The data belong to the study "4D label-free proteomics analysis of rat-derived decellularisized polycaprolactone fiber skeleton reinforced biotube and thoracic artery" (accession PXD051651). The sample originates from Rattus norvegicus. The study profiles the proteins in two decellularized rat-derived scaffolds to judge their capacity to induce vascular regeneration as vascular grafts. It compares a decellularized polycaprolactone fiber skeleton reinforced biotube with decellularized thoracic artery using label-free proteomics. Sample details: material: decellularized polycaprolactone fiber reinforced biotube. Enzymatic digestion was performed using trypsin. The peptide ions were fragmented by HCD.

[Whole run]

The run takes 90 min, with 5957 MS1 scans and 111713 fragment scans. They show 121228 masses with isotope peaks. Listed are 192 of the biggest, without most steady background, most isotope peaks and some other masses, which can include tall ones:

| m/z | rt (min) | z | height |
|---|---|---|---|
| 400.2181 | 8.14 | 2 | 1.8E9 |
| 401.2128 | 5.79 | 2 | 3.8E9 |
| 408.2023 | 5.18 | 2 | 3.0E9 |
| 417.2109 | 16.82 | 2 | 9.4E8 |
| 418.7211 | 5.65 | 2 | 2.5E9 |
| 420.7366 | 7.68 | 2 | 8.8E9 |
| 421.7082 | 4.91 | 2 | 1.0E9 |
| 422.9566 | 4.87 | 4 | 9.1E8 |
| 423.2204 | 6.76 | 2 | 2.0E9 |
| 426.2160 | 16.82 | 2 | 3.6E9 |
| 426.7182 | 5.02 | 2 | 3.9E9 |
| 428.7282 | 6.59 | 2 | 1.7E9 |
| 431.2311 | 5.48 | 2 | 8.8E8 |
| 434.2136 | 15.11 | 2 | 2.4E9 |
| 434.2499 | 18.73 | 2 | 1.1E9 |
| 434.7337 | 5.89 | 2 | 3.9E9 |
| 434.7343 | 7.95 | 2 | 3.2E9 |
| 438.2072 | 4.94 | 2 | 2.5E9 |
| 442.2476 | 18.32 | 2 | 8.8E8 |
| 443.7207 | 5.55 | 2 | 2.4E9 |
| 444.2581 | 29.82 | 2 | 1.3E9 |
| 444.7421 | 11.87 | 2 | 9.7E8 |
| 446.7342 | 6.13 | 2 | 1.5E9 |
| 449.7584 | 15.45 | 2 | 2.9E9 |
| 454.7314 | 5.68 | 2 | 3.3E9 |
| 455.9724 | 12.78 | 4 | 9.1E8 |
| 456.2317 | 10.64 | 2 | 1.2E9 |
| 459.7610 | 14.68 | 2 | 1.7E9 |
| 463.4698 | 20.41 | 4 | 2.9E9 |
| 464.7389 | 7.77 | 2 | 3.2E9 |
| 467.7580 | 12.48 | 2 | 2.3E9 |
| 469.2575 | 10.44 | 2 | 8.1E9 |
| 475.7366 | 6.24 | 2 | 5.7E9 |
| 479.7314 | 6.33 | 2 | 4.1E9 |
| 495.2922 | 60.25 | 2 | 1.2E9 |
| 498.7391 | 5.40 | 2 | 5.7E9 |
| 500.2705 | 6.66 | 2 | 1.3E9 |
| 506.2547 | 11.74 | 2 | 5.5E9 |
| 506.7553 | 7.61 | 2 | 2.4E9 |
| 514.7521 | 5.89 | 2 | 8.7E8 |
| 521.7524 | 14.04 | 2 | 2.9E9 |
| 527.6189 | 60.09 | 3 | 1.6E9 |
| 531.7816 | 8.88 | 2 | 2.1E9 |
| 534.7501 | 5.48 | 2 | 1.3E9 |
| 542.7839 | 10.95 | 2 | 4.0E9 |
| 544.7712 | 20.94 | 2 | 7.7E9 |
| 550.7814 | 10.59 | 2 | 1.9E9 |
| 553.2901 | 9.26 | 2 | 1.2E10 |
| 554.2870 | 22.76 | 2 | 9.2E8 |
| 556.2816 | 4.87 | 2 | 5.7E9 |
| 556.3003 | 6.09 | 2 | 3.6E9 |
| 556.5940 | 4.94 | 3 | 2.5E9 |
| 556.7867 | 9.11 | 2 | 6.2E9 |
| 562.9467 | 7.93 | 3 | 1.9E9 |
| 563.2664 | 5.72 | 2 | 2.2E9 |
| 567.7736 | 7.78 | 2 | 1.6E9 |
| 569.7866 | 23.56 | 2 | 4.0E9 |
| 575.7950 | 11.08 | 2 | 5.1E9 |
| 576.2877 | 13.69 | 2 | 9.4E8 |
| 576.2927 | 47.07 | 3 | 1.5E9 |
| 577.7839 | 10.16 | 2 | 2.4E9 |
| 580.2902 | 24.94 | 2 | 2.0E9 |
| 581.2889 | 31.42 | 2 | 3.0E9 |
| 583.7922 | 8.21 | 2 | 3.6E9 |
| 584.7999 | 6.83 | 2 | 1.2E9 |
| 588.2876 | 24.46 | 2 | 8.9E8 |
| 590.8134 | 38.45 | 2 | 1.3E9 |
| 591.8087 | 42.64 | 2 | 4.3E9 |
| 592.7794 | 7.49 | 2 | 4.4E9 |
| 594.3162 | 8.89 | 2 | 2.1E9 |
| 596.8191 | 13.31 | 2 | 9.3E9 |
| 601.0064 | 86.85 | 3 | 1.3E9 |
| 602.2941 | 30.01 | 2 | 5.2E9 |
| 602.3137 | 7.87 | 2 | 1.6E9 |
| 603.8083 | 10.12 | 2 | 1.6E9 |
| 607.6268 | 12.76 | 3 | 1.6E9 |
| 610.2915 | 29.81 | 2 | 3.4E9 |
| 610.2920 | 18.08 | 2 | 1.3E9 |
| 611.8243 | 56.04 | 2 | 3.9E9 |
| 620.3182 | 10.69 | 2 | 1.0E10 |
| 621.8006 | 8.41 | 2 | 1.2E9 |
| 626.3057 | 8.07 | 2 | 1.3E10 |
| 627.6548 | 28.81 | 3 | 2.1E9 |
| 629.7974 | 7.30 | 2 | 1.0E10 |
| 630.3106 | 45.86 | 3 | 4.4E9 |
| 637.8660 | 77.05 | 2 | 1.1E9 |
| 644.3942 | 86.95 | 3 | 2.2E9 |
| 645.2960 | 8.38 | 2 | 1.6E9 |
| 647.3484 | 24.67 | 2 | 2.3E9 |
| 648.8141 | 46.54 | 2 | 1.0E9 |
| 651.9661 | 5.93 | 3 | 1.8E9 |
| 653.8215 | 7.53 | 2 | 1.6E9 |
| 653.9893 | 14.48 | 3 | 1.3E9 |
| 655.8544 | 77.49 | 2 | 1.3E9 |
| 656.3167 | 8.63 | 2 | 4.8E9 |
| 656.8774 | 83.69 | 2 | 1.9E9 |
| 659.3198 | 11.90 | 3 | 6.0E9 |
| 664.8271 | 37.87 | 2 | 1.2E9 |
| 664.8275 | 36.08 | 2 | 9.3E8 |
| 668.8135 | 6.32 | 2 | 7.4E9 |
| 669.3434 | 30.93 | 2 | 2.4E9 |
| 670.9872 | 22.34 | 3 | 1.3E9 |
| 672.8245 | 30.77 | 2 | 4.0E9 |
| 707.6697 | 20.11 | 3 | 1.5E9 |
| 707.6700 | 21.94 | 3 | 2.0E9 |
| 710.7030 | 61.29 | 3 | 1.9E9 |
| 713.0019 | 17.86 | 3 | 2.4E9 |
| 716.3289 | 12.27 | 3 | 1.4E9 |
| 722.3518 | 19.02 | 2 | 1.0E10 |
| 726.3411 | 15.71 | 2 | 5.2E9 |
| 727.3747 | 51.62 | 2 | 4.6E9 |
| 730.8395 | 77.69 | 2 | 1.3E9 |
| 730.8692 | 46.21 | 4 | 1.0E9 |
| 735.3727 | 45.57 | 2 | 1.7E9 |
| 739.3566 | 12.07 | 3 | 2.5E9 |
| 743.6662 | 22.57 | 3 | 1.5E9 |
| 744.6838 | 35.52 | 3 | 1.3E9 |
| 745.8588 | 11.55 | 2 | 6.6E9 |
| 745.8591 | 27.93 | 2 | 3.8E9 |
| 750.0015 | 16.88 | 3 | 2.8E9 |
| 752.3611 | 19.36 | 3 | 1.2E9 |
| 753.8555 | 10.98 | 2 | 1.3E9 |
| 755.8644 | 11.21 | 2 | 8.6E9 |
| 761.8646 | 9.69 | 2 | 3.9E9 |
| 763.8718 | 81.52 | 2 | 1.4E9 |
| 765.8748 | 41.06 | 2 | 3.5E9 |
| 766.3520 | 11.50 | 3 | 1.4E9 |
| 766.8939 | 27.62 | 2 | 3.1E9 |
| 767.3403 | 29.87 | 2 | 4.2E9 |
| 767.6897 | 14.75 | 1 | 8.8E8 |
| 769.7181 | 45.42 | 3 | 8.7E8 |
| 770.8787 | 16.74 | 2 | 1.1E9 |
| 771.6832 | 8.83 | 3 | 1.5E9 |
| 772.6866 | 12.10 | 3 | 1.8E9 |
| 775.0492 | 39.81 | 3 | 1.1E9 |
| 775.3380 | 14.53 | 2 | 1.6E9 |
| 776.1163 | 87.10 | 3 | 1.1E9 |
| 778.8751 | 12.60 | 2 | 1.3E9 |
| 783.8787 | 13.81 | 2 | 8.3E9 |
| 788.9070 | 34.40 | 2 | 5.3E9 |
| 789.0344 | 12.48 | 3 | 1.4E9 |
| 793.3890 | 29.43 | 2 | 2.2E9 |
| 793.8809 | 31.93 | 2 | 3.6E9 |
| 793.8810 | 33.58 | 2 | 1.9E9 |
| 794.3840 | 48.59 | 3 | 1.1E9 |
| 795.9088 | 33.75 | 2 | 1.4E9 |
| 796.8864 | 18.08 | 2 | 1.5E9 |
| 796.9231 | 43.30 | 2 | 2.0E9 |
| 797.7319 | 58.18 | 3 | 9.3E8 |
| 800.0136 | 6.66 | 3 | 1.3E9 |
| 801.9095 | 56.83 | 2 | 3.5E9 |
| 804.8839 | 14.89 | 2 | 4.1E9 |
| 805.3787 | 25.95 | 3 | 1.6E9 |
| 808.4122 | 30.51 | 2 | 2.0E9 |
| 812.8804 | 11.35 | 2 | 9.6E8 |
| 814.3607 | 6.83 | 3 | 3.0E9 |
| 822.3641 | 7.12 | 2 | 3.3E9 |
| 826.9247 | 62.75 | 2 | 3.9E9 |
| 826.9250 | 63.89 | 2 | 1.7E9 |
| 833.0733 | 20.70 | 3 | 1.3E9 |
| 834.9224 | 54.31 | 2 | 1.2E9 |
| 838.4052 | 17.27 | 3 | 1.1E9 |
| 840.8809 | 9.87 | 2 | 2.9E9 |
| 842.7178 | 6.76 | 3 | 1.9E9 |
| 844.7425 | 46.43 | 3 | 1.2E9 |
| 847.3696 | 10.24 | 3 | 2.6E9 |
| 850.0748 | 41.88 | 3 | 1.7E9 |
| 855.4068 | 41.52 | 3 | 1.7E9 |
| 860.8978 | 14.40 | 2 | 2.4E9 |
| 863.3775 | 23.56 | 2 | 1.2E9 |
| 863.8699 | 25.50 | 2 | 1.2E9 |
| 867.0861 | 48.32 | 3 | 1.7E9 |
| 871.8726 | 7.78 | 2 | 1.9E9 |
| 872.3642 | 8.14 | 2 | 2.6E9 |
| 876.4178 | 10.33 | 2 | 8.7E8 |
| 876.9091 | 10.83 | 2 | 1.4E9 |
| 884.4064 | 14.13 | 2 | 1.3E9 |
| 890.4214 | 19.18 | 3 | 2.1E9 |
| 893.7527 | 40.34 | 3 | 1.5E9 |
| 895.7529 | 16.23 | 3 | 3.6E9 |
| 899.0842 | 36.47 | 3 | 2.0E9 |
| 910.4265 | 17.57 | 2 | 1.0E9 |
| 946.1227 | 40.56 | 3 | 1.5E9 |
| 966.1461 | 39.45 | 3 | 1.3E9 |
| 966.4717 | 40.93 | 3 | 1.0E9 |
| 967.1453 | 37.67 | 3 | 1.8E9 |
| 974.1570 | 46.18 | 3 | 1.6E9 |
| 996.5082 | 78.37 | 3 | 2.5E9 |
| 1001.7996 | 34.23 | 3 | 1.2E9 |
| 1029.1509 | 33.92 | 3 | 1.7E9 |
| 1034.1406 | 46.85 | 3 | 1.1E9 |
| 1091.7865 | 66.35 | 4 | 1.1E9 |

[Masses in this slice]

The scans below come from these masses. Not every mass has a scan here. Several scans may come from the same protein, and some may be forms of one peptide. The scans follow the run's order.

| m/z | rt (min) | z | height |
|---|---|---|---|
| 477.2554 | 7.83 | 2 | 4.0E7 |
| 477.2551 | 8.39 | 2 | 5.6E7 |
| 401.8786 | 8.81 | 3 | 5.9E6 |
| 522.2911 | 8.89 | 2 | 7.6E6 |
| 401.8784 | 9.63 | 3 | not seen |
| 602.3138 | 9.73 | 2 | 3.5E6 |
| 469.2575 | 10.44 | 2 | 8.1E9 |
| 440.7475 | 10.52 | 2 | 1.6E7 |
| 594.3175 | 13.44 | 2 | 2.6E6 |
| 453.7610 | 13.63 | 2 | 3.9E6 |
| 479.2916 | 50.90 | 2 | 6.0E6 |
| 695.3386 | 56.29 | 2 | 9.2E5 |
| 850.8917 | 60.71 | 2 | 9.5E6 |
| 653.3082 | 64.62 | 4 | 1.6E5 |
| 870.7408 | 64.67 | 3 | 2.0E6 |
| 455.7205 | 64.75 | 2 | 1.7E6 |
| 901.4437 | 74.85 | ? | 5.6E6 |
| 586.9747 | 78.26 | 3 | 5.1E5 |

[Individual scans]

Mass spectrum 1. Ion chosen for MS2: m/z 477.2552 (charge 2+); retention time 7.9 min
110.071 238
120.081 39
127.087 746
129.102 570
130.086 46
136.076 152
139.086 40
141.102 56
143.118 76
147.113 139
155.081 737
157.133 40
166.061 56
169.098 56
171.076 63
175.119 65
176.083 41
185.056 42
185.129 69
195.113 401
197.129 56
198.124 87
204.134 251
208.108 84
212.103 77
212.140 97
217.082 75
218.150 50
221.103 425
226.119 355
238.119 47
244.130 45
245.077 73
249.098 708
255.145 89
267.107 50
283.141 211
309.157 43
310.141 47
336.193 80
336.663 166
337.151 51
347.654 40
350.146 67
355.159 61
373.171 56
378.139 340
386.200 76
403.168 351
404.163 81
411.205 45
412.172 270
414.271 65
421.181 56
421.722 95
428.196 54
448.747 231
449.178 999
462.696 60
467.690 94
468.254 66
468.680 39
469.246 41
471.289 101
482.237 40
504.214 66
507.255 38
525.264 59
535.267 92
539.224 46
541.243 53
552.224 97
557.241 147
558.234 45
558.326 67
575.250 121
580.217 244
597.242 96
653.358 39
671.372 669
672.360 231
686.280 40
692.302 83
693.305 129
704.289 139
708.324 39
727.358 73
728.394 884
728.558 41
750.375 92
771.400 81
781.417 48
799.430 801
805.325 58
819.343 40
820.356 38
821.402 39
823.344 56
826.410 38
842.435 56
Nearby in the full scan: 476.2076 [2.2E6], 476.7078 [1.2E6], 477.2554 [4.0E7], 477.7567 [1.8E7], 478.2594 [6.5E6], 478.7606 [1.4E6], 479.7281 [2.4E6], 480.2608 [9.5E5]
Peak identities:
- y1 +K, 147.113
- y2 +G, 204.134
- y4 +PI, 414.271
- y5 +G, 471.289
- y6 +S, 558.326
- y7 +P(ox), 671.372
- y7++, 336.193
- y8 +G, 728.394
- y9 +A, 799.430
- y10++ +P, 448.747
- b2 +GP, 155.081
- b3 +A, 226.119
- b4 +G, 283.141
- b9, 750.375
- y1-H2O, 129.102
- y1-NH3, 130.086
- y7-H2O, 653.358
- y9-H2O, 781.417
- b3-H2O, 208.108
- a2, 127.087
- a3, 198.124
- a4, 255.145
- prec-H2O++, 468.254
- int P(ox)SGP, 355.159
- int P(ox)SGPIG, 525.264
Likeliest peptide: GPAGP(ox)SGPIGK
Match confidence: 90%
Other candidates: n/a

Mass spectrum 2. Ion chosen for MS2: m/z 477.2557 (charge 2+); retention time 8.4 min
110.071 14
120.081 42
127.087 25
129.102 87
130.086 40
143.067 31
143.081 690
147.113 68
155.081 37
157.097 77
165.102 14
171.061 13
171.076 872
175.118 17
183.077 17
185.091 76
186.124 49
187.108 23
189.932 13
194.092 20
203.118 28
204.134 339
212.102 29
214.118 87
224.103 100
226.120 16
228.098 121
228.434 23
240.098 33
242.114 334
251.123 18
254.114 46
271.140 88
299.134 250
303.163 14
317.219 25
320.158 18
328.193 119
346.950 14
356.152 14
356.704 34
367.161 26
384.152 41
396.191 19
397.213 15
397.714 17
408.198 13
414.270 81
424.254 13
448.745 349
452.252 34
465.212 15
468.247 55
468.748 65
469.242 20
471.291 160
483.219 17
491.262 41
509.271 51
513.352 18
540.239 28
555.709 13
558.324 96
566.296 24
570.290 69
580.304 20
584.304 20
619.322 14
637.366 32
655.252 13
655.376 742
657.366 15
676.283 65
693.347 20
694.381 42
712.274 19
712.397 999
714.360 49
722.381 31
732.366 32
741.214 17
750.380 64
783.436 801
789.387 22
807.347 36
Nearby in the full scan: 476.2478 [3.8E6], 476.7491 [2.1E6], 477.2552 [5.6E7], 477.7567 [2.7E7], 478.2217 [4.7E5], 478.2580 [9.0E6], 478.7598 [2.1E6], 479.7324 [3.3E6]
The same precursor as scan 1. A modification may sit on another residue here, which would move the fragments between the two sites. Shared peaks include scan 1's b9, y1, y2, y4, y5, y6 and y10++.
Peak identities:
- y1 +K, 147.113
- y2 +G, 204.134
- y3 +I, 317.219
- y4 +P, 414.270
- y5 +G, 471.291
- y6 +S, 558.324
- y7 +P, 655.376
- y7++, 328.193
- y8 +G, 712.397
- y8++, 356.704
- y9 +A, 783.436
- y10++ +P(ox), 448.745
- b2 +GP(ox), 171.076
- b3 +A, 242.114
- b4 +G, 299.134
- b5 +P, 396.191
- b6 +S, 483.219
- b7 +G, 540.239
- b9 +PI, 750.380
- y1-H2O, 129.102
- y1-NH3, 130.086
- y2-H2O, 186.124
- y2-NH3, 187.108
- y7-H2O, 637.366
- y8-H2O, 694.381
- b3-H2O, 224.103
- b6-H2O, 465.212
- b9-H2O, 732.366
- b10-H2O, 789.387
- a2, 143.081
- a3, 214.118
- a4, 271.140
- a9, 722.381
- prec-H2O++, 468.247
- prec-NH3++, 468.748
- int GP-CO, 127.087
- int GP, 155.081
- int P(ox)A-CO, 157.097
- int P(ox)A, 185.091
- int AGP, 226.120
- int PSGPI, 452.252
- int PSGPIG, 509.271
Likeliest peptide: GP(ox)AGPSGPIGK
Match confidence: 90%
Other candidates: n/a

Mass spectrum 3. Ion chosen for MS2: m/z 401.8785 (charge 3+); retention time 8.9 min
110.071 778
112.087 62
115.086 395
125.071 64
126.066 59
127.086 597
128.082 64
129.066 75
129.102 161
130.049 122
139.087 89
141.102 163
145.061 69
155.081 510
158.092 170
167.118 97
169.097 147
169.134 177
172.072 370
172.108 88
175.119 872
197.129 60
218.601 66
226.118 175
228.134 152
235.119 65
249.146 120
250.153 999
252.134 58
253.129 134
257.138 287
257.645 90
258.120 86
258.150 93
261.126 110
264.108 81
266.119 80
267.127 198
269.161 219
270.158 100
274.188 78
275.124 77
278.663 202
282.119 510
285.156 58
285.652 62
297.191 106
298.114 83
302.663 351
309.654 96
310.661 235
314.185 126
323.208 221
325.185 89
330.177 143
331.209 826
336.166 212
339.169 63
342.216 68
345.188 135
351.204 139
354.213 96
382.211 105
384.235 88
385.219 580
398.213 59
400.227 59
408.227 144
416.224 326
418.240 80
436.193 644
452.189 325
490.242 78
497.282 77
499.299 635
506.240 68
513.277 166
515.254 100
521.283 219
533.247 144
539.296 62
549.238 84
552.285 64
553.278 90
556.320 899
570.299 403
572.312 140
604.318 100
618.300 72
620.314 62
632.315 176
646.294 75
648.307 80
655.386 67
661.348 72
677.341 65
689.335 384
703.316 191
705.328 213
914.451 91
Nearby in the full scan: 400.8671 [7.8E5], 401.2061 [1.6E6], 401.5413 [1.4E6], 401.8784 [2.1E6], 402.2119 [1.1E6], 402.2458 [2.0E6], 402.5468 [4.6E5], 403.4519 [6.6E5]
Peak identities:
- y1 +R, 175.119
- y2 +V, 274.188
- y3 +G, 331.209
- y5 +PA, 499.299
- y5++, 250.153
- y6 +G, 556.320
- y6++, 278.663
- y7 +V, 655.386
- b2 +SG, 145.061
- b3 +H, 282.119
- b5 +P(ox)G, 452.189
- b6 +P, 549.238
- b6++, 275.124
- b7 +V, 648.307
- b8 +G, 705.328
- b12++, 515.254
- y1-NH3, 158.092
- y3-NH3, 314.185
- y4-H2O, 384.235
- y4-NH3, 385.219
- y6-NH3, 539.296
- b3-H2O, 264.108
- b6-H2O++, 266.119
- a7, 620.314
- int GP-CO, 127.086
- int AG, 129.066
- int PA-CO, 141.102
- int GP, 155.081
- int PA, 169.097
- int PV-CO, 169.134
- int PV, 197.129
- int GPA, 226.118
- int AGV, 228.134
- int VGPA, 325.185
- int PVGP, 351.204
- imm(H), 110.071
- imm(R-NH3), 112.087
Likeliest peptide: SGHP(ox)GPVGPAGVR
Match confidence: 75%
Other candidates: SGHPGP(ox)VGPAGVR (15%)
The fragments leave the site open.

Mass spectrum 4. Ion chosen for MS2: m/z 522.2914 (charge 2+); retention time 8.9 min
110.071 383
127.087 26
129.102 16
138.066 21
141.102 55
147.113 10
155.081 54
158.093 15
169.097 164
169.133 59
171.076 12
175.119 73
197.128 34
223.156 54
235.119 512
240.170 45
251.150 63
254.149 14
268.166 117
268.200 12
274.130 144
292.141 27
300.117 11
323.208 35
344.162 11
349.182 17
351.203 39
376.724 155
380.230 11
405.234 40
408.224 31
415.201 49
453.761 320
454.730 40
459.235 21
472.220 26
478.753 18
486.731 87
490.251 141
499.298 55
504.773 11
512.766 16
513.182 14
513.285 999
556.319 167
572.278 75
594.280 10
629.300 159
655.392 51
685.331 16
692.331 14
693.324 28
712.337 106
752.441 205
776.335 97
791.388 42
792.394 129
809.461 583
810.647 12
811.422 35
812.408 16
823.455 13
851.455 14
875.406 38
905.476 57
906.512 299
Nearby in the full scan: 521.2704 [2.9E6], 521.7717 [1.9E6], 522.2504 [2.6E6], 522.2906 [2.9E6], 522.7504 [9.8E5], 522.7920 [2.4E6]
Peak identities:
- y1 +R, 175.119
- y5, 499.298
- y6 +G, 556.319
- y7 +V, 655.392
- y8 +P, 752.441
- y8++, 376.724
- y9 +G, 809.461
- y9++, 405.234
- y10 +P, 906.512
- y10++, 453.761
- b2 +HP, 235.119
- b3 +G, 292.141
- y1-NH3, 158.093
- b3-H2O, 274.130
- b10-H2O, 851.455
- prec-H2O++, 513.285
- int PG-CO, 127.087
- int PA-CO, 141.102
- int PG, 155.081
- int PA, 169.097
- int PV-CO, 169.133
- int PV, 197.128
- int GPV, 254.149
- int PGPV, 351.203
- int PGPVG, 408.224
- imm(H), 110.071
Likeliest peptide: HPGPVGPAGVR
Match confidence: 99%
Other candidates: n/a

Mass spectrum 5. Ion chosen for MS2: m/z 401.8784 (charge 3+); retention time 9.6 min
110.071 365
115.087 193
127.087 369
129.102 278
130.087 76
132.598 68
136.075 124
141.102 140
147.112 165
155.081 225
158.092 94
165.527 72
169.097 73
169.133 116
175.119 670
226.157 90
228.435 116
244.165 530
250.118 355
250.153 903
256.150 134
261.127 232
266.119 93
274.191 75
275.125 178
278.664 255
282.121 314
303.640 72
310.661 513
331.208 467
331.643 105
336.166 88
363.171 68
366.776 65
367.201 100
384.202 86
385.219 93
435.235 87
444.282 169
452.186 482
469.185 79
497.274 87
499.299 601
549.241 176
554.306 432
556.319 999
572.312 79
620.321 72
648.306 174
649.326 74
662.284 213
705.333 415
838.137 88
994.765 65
Relative to scan 4, the neutral mass is about 160.05 Da heavier. Shared peaks include scan 4's y1, y5 and y6. Moved by the same mass: that scan's b3 to 452.186 (b5 here).
Peak identities:
- y1 +R, 175.119
- y2 +V, 274.191
- y3 +G, 331.208
- y5 +PA, 499.299
- y5++, 250.153
- y6 +G, 556.319
- y6++, 278.664
- b3 +SGH, 282.121
- b5 +P(ox)G, 452.186
- b6 +P, 549.241
- b6++, 275.125
- b7 +V, 648.306
- b8 +G, 705.333
- y1-NH3, 158.092
- y4-NH3, 385.219
- b6-H2O++, 266.119
- int GP-CO, 127.087
- int PA-CO, 141.102
- int GP, 155.081
- int PA, 169.097
- imm(H), 110.071
Likeliest peptide: SGHP(ox)GPVGPAGVR
Match confidence: 75%
Other candidates: n/a

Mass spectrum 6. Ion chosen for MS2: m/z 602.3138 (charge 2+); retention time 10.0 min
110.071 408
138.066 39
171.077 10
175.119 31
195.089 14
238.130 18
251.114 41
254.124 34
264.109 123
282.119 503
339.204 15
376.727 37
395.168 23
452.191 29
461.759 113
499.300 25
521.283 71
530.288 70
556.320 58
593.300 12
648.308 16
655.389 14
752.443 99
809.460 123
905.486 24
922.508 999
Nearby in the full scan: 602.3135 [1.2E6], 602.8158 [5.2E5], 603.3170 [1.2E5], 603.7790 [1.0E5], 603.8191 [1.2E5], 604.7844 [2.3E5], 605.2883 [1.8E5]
Against scan 4, this peptide measures about 160.04 Da heavier. Shared peaks include scan 4's y1, y5, y6, y7, y8, y8++ and y9. Shifted by that mass: that scan's b2 to 395.168 (b4 here), b3 to 452.191 (b5 here).
Peak identities:
- y1 +R, 175.119
- y5, 499.300
- y6 +G, 556.320
- y7 +V, 655.389
- y8 +P, 752.443
- y8++, 376.727
- y9 +G, 809.460
- y10 +P(ox), 922.508
- y10++, 461.759
- y11++ +H, 530.288
- b3 +SGH, 282.119
- b4 +P(ox), 395.168
- b5 +G, 452.191
- b7 +PV, 648.308
- y10-NH3, 905.486
- b3-H2O, 264.109
- a3, 254.124
- int P(ox)G, 171.077
- int GH, 195.089
- int HP(ox), 251.114
- imm(H), 110.071
Likeliest peptide: SGHP(ox)GPVGPAGVR
Match confidence: 90%
Other candidates: n/a

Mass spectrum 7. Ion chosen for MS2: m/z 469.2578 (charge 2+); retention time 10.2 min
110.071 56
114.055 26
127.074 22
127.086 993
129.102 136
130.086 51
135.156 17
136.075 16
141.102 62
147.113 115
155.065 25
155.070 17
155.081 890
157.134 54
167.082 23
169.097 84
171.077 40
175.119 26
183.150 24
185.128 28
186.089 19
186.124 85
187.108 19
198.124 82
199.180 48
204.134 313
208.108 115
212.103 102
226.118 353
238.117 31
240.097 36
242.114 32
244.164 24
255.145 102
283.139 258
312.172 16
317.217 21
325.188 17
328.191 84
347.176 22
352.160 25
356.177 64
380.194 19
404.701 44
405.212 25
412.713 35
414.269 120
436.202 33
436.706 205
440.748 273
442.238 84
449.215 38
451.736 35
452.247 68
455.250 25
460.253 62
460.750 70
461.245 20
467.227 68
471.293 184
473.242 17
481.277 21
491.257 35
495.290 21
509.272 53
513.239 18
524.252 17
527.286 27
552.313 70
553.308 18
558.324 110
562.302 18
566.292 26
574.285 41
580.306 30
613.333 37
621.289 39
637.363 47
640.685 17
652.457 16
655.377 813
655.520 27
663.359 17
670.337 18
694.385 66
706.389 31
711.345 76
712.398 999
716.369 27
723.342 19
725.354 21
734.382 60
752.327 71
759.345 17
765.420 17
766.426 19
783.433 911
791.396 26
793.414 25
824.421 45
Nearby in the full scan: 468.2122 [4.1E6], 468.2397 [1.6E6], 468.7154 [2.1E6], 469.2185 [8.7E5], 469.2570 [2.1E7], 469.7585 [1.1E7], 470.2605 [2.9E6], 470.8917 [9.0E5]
Relative to scan 1, this peptide measures about 15.99 Da lighter. Shared peaks include scan 1's b2, b3, b4, y1, y2, y4, y5 and y6. Moved by the same mass, divided by the ion's charge: scan 1's b9 to 734.382, y7 to 655.377, y7++ to 328.191, y8 to 712.398, y9 to 783.433.
Peak identities:
- y1 +K, 147.113
- y2 +G, 204.134
- y3 +I, 317.217
- y4 +P, 414.269
- y5 +G, 471.293
- y6 +S, 558.324
- y7 +P, 655.377
- y7++, 328.191
- y8 +G, 712.398
- y9 +A, 783.433
- y10++ +P, 440.748
- b2 +GP, 155.081
- b3 +A, 226.118
- b4 +G, 283.139
- b5 +P, 380.194
- b6 +S, 467.227
- b7 +G, 524.252
- b9 +PI, 734.382
- b10 +G, 791.396
- y1-H2O, 129.102
- y1-NH3, 130.086
- y2-H2O, 186.124
- y2-NH3, 187.108
- y7-H2O, 637.363
- y8-H2O, 694.385
- y9-H2O, 765.420
- b3-H2O, 208.108
- b6-H2O, 449.215
- b9-H2O, 716.369
- a2, 127.086
- a3, 198.124
- a4, 255.145
- a9, 706.389
- prec-H2O++, 460.253
- prec-NH3++, 460.750
- int PA-CO, 141.102
- int PA, 169.097
- int GPS, 242.114
- int GPIG, 325.188
- int PSGPI, 452.247
- int PSGPIG, 509.272
Likeliest peptide: GPAGPSGPIGK
Match confidence: 99%
Other candidates: n/a

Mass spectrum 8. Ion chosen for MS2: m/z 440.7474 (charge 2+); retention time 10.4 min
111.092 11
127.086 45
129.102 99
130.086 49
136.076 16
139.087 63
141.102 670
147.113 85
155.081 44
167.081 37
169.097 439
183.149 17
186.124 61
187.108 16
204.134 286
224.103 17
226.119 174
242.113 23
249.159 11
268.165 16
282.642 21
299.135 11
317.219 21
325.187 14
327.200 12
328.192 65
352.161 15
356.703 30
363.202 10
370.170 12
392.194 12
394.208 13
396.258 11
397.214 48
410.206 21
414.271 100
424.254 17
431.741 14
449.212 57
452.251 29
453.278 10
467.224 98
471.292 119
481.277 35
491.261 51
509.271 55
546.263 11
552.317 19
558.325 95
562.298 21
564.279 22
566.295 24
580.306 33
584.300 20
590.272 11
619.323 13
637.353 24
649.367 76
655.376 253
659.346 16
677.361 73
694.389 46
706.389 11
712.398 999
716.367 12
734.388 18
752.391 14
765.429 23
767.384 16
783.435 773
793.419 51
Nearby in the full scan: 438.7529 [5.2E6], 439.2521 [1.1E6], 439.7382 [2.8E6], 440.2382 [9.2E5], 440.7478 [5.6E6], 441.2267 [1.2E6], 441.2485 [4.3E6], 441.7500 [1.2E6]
Compared with scan 7, this peptide measures about 57.02 Da lighter. Shared peaks include that scan's y3, y4, y5, y6, y7, y7++, y8 and y9. Moved by the same mass: scan 7's b3 to 169.097 (b2 here), b4 to 226.119 (b3 here), b6 to 410.206 (b5 here), b7 to 467.224 (b6 here), b9 to 677.361 (b8 here).
Peak identities:
- y1 +K, 147.113
- y2 +G, 204.134
- y3 +I, 317.219
- y4 +P, 414.271
- y5 +G, 471.292
- y6 +S, 558.325
- y7 +P, 655.376
- y7++, 328.192
- y8 +G, 712.398
- y8++, 356.703
- y9 +A, 783.435
- b2 +PA, 169.097
- b3 +G, 226.119
- b5 +PS, 410.206
- b6 +G, 467.224
- b7 +P, 564.279
- b8 +I, 677.361
- b9 +G, 734.388
- y1-H2O, 129.102
- y1-NH3, 130.086
- y2-H2O, 186.124
- y2-NH3, 187.108
- y4-H2O, 396.258
- y8-H2O, 694.389
- y9-H2O, 765.429
- b5-H2O, 392.194
- b6-H2O, 449.212
- b7-H2O, 546.263
- b8-H2O, 659.346
- b9-H2O, 716.367
- a2, 141.102
- a8, 649.367
- a9, 706.389
- prec-H2O++, 431.741
- int GP-CO, 127.086
- int GP, 155.081
- int GPS-H2O, 224.103
- int GPS, 242.113
- int GPI, 268.165
- int GPSG, 299.135
- int GPIG, 325.187
- int PSGPI, 452.251
- int PSGPIG, 509.271
Likeliest peptide: PAGPSGPIGK
Match confidence: 99%
Other candidates: n/a

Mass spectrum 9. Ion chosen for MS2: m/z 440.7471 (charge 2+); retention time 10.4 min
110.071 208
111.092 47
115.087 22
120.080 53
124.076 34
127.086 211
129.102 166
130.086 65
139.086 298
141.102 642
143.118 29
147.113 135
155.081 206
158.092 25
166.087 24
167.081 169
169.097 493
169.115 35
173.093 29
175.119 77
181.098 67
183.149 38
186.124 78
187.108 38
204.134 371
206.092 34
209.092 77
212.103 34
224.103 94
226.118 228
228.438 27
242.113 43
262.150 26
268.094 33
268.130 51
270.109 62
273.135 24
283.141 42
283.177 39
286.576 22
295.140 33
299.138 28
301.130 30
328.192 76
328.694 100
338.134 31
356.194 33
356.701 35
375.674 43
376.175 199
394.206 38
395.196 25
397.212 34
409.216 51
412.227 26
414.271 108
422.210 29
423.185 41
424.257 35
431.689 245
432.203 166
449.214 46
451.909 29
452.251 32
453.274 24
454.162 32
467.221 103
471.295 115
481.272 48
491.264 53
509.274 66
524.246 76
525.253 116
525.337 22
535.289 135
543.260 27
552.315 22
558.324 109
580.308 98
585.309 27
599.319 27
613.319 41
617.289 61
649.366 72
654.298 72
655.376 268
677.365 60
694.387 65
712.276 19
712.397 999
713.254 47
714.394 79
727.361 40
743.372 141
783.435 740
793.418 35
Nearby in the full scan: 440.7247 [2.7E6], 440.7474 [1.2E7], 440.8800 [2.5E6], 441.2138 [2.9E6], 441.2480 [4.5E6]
Same precursor as scan 8 and at about the same time. The peaks in common include scan 8's y4, y5, y6, y7, y7++, y8, y8++ and y9.
Peak identities:
- y1 +K, 147.113
- y2 +G, 204.134
- y4 +PI, 414.271
- y5 +G, 471.295
- y6 +S, 558.324
- y7 +P, 655.376
- y7++, 328.192
- y8 +G, 712.397
- y8++, 356.701
- y9 +A, 783.435
- b2 +PA, 169.097
- b3 +G, 226.118
- b6 +PSG, 467.221
- b8 +PI, 677.365
- y1-H2O, 129.102
- y1-NH3, 130.086
- y2-H2O, 186.124
- y2-NH3, 187.108
- y8-H2O, 694.387
- b6-H2O, 449.214
- a2, 141.102
- a8, 649.366
- int GP-CO, 127.086
- int GP, 155.081
- int GPS-H2O, 224.103
- int GPS, 242.113
- int PSGPI, 452.251
- int PSGPIG, 509.274
Likeliest peptide: PAGPSGPIGK
Match confidence: 99%
Other candidates: n/a

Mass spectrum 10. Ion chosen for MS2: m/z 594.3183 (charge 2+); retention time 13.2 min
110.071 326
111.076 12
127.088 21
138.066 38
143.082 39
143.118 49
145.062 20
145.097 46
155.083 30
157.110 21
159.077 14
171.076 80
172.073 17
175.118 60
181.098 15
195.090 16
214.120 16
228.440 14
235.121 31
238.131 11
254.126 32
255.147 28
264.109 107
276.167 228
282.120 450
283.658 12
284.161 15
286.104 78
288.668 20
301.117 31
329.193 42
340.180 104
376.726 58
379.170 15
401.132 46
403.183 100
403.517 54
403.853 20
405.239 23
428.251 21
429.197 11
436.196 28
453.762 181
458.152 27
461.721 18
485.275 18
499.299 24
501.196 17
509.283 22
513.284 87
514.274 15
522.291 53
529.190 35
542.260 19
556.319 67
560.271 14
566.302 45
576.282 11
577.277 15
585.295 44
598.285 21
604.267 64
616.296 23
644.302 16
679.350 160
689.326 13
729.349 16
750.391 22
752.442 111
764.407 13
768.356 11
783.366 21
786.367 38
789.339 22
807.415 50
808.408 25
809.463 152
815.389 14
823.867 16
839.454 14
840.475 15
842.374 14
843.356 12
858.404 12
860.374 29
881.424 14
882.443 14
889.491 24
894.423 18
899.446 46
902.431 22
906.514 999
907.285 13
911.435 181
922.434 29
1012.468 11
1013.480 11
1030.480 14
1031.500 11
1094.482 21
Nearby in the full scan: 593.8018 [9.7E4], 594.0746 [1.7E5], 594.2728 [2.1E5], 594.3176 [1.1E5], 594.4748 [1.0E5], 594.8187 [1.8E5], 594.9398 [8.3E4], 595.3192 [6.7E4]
Compared with scan 6, the neutral mass is about 15.99 Da lighter. The peaks in common include that scan's b3, y1, y5, y6, y8, y8++ and y9. Shifted by that mass, divided by the ion's charge: scan 6's b4 to 379.170, b5 to 436.196, y10 to 906.514, y10++ to 453.762, y11++ to 522.291.
Peak identities:
- y1 +R, 175.118
- y5, 499.299
- y6 +G, 556.319
- y8 +PV, 752.442
- y8++, 376.726
- y9 +G, 809.463
- y9++, 405.239
- y10 +P, 906.514
- y10++, 453.762
- y11++ +H, 522.291
- b2 +SG, 145.062
- b3 +H, 282.120
- b4 +P, 379.170
- b5 +G, 436.196
- b8 +PVG, 689.326
- y1-H2O, 157.110
- y10-NH3, 889.491
- b3-H2O, 264.109
- a3, 254.126
- int PG-CO, 127.088
- int PG, 155.083
- int GH, 195.090
- int HP, 235.121
- imm(H), 110.071
- imm(H) iso1, 111.076
Likeliest peptide: SGHPGPVGPAGVR
Match confidence: 99%
Other candidates: n/a

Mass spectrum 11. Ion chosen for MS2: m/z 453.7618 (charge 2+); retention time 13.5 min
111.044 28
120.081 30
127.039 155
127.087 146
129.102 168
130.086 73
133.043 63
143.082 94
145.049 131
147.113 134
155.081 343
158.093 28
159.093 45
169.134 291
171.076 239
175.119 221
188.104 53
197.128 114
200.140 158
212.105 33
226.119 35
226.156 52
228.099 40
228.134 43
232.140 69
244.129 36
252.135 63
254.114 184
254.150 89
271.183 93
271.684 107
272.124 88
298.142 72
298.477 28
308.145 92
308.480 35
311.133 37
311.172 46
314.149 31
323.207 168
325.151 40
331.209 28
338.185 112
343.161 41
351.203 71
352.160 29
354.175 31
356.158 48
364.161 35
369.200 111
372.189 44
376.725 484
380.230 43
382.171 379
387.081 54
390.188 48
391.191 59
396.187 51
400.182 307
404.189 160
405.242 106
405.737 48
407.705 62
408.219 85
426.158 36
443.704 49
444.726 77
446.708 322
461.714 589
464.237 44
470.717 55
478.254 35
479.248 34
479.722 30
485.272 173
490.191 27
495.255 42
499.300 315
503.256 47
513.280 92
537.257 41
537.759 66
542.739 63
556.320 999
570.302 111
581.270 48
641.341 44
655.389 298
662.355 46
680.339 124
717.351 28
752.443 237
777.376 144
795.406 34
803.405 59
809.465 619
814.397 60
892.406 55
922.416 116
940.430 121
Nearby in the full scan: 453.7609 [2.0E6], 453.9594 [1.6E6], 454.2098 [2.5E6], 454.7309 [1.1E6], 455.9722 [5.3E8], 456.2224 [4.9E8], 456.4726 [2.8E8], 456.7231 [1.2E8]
Relative to scan 4, this peptide measures about 137.06 Da lighter. Shared peaks include scan 4's y1, y5, y6, y7, y8, y8++ and y9. Shifted by that mass: scan 4's b3 to 155.081 (b2 here).
Peak identities:
- y1 +R, 175.119
- y3 +GV, 331.209
- y5 +PA, 499.300
- y6 +G, 556.320
- y7 +V, 655.389
- y8 +P, 752.443
- y8++, 376.725
- y9 +G, 809.465
- b2 +PG, 155.081
- b3 +P, 252.135
- b4 +V, 351.203
- y1-NH3, 158.093
- a2, 127.087
- a4, 323.207
- int GPA, 226.119
- int AGV, 228.134
- int GPV, 254.150
- int GPVG, 311.172
Likeliest peptide: PGPVGPAGVR
Match confidence: 99%
Other candidates: n/a

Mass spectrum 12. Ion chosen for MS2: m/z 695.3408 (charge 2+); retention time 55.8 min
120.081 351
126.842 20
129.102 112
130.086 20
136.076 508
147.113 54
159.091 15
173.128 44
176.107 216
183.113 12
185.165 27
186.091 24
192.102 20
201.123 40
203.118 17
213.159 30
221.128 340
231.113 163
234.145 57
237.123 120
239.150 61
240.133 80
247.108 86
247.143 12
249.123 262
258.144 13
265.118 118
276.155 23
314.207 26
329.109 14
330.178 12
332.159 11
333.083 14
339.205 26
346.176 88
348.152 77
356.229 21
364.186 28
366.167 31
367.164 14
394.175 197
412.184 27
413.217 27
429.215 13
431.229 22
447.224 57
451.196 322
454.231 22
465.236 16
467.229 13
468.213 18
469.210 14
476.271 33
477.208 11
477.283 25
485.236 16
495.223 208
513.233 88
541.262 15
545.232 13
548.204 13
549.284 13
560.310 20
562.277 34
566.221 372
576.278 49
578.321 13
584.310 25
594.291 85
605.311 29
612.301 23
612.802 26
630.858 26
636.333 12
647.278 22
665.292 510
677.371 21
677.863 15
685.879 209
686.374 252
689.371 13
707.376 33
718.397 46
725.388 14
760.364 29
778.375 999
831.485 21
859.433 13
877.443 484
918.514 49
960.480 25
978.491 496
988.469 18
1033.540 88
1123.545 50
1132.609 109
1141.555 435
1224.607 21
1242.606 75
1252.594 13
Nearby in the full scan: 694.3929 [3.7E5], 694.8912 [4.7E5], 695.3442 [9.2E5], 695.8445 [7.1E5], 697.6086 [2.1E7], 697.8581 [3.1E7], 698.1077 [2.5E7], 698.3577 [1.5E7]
Peak identities:
- y1 +K, 147.113
- y2 +S, 234.145
- y3 +C(cam), 394.175
- y4 +G, 451.196
- y5 +D, 566.221
- y6 +V, 665.292
- y7 +L, 778.375
- y8 +V, 877.443
- y9 +T, 978.491
- y10 +Y, 1141.555
- y11 +T, 1242.606
- b2 +FT, 249.123
- b3 +Y, 412.184
- b4 +T, 513.233
- b5 +V, 612.301
- b6 +L, 725.388
- y1-H2O, 129.102
- y1-NH3, 130.086
- y6-H2O, 647.278
- y7-H2O, 760.364
- y8-H2O, 859.433
- y9-H2O, 960.480
- y10-H2O, 1123.545
- y10-H2O++, 562.277
- y11-H2O++, 612.802
- b2-H2O, 231.113
- b4-H2O, 495.223
- b5-H2O, 594.291
- b6-H2O, 707.376
- a2, 221.128
- a4, 485.236
- a5, 584.310
- int TV-CO, 173.128
- int TV-H2O, 183.113
- int VL-CO, 185.165
- int TV, 201.123
- int VL, 213.159
- int TY-CO, 237.123
- int TY-H2O, 247.108
- int TY, 265.118
- int TVL, 314.207
- int YTV-H2O, 346.176
- int TYT-H2O, 348.152
- int YTV, 364.186
- int TYT, 366.167
- int TYTV, 465.236
- imm(F), 120.081
- imm(Y), 136.076
Likeliest peptide: FTYTVLVDGC(cam)SK
Match confidence: 99%
Other candidates: n/a

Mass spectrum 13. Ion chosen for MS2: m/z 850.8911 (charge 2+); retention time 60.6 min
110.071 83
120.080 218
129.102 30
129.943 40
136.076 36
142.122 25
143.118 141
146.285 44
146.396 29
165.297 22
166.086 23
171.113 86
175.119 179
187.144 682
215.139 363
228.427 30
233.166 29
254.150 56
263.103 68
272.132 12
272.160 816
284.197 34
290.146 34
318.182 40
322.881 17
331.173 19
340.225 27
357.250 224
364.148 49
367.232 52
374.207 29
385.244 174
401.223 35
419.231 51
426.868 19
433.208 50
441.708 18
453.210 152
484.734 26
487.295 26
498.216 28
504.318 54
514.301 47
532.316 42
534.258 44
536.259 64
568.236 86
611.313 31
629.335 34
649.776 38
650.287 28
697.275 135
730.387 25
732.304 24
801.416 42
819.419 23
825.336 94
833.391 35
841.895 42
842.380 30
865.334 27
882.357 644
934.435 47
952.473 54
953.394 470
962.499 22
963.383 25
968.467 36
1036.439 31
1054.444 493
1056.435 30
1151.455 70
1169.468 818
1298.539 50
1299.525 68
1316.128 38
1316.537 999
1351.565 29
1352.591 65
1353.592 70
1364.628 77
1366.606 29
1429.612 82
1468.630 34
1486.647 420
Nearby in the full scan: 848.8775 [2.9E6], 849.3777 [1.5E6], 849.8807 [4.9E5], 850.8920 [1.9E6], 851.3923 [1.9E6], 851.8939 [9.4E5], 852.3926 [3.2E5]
Peak identities: -
Likeliest peptide: unknown

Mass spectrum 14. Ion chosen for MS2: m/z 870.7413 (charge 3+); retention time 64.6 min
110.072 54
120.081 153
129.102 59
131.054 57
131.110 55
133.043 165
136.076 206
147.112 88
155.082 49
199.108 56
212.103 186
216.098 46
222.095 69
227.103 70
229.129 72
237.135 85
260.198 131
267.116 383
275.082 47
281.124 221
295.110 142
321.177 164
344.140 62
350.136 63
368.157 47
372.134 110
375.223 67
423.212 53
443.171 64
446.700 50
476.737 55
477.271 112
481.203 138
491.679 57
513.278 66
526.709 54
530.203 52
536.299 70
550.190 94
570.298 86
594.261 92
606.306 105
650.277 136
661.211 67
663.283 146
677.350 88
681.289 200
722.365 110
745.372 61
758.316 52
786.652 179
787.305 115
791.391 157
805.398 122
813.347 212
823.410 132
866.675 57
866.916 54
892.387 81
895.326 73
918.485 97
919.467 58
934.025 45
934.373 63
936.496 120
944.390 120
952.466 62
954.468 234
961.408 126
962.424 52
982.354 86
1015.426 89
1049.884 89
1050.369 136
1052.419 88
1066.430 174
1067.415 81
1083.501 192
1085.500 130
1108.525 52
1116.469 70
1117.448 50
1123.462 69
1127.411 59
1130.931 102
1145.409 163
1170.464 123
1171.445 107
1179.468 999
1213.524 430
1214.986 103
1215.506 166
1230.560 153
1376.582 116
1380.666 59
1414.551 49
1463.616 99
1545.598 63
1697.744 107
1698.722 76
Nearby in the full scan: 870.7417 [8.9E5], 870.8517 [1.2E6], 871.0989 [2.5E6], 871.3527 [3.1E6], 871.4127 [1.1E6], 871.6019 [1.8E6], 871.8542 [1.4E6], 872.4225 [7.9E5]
Peak identities:
- y1 +K, 147.112
- y3 +SS, 321.177
- y5 +GV, 477.271
- y6 +E, 606.306
- y7 +A, 677.350
- y8 +N, 791.391
- y9 +Y, 954.468
- y10 +E, 1083.501
- y11 +F, 1230.560
- b2 +HV, 237.135
- b3 +W, 423.212
- b4 +L, 536.299
- b6 +GE, 722.365
- b7 +T, 823.410
- b8 +I, 936.496
- b10 +N(deam)G, 1108.525
- b13 +GSQ, 1380.666
- y1-H2O, 129.102
- y11-NH3, 1213.524
- y21-H2O++, 1085.500
- b7-H2O, 805.398
- b8-H2O, 918.485
- imm(H), 110.072
- imm(F), 120.081
- imm(Y), 136.076
Likeliest peptide: HVWLGETIN(deam)GGSQFEYNAEGVSSK
Match confidence: 90%
Other candidates: n/a

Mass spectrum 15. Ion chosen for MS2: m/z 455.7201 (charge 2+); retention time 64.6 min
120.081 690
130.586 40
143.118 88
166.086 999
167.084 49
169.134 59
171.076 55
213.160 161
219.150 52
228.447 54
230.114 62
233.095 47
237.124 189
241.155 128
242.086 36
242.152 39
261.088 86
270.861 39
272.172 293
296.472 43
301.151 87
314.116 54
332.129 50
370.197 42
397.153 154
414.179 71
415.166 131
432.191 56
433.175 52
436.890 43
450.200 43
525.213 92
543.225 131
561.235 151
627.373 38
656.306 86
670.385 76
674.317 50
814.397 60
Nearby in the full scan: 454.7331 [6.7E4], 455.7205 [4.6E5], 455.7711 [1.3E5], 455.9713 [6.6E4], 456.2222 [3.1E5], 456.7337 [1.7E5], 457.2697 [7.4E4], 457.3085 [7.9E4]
Peak identities:
- y1 +F, 166.086
- y2 +A, 237.124
- b2 +EM, 261.088
- b3 +A, 332.129
- b4 +T, 433.175
- b5 +Q, 561.235
- b6 +L, 674.317
- b3-H2O, 314.116
- b4-H2O, 415.166
- b5-H2O, 543.225
- b6-H2O, 656.306
- a2, 233.095
- int TQ, 230.114
- int QL, 242.152
- int ATQ, 301.151
- int MATQ, 432.191
- imm(F), 120.081
Likeliest peptide: EMATQLAF
Match confidence: 99%
Other candidates: n/a

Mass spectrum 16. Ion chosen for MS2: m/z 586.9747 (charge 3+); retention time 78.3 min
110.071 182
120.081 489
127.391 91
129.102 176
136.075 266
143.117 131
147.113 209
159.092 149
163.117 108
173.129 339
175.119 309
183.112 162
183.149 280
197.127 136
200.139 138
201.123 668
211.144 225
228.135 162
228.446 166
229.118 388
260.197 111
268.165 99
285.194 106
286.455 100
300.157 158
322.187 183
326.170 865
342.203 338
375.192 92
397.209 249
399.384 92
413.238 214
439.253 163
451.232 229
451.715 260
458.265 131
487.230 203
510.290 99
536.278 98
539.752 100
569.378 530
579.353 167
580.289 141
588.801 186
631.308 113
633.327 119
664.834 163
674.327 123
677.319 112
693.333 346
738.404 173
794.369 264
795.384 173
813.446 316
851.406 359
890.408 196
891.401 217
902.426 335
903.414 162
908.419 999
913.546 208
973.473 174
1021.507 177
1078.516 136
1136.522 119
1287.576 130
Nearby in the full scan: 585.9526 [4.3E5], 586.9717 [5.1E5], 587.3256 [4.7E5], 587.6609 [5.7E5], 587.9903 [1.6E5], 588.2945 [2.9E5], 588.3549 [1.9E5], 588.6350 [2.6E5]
Peak identities:
- y1 +R, 175.119
- y2 +F, 322.187
- y3 +E, 451.232
- y5 +NQ, 693.333
- y6 +T, 794.369
- y7 +G, 851.406
- y8 +G, 908.419
- y9 +I, 1021.507
- y10 +D, 1136.522
- b2 +LD, 229.118
- b3 +I, 342.203
- b4 +A, 413.238
- b5 +P, 510.290
- b7 +LD, 738.404
- y8-H2O, 890.408
- y8-NH3, 891.401
- y12-H2O++, 664.834
- a2, 201.123
- int PL-CO, 183.149
- int PL, 211.144
- int IGG, 228.135
- int DIA, 300.157
- int PLD, 326.170
- int DIAP, 397.209
- int PLDI, 439.253
- imm(F), 120.081
Likeliest peptide: LDIAPLDIGGTNQEFR
Match confidence: 99%
Other candidates: n/a

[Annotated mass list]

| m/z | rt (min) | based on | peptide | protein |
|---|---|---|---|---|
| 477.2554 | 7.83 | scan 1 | GPAGP(ox)SGPIGK | Col1a2 |
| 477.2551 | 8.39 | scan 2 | GP(ox)AGPSGPIGK | Col1a2 |
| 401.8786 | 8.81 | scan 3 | SGHP(ox)GPVGPAGVR (site uncertain) | Col1a2 |
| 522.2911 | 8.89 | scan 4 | HPGPVGPAGVR | Col1a2 |
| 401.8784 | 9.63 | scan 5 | SGHP(ox)GPVGPAGVR (uncertain) | Col1a2, if the peptide is right |
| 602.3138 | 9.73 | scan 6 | SGHP(ox)GPVGPAGVR | Col1a2 |
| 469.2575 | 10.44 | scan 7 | GPAGPSGPIGK | Col1a2 |
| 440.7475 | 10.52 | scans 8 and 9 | PAGPSGPIGK | Col1a2 |
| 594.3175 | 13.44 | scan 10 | SGHPGPVGPAGVR | Col1a2 |
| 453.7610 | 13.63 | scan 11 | PGPVGPAGVR | Col1a2 |
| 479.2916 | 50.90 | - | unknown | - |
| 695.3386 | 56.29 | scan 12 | FTYTVLVDGC(cam)SK | Col1a2 |
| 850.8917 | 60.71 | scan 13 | unknown | - |
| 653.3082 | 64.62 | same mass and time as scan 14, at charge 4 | HVWLGETIN(deam)GGSQFEYNAEGVSSK | Col1a2 |
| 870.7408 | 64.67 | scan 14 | HVWLGETIN(deam)GGSQFEYNAEGVSSK | Col1a2 |
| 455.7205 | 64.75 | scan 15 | EMATQLAF | Col1a2 |
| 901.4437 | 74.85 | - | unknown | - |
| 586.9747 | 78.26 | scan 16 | LDIAPLDIGGTNQEFR | Col1a2 |

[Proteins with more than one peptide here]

- Scans 1, 2, 3, 4, 6, 7, 8, 9, 10, 11, 12, 14, 15 and 16: 9 peptides of Collagen alpha-2(I) chain (Col1a2, P02466). These scans cover residues 1060-1070, 1074-1086, 1231-1262, 1314-1325 and 1348-1363 of its 1372 residues. Scan 5 may belong here too.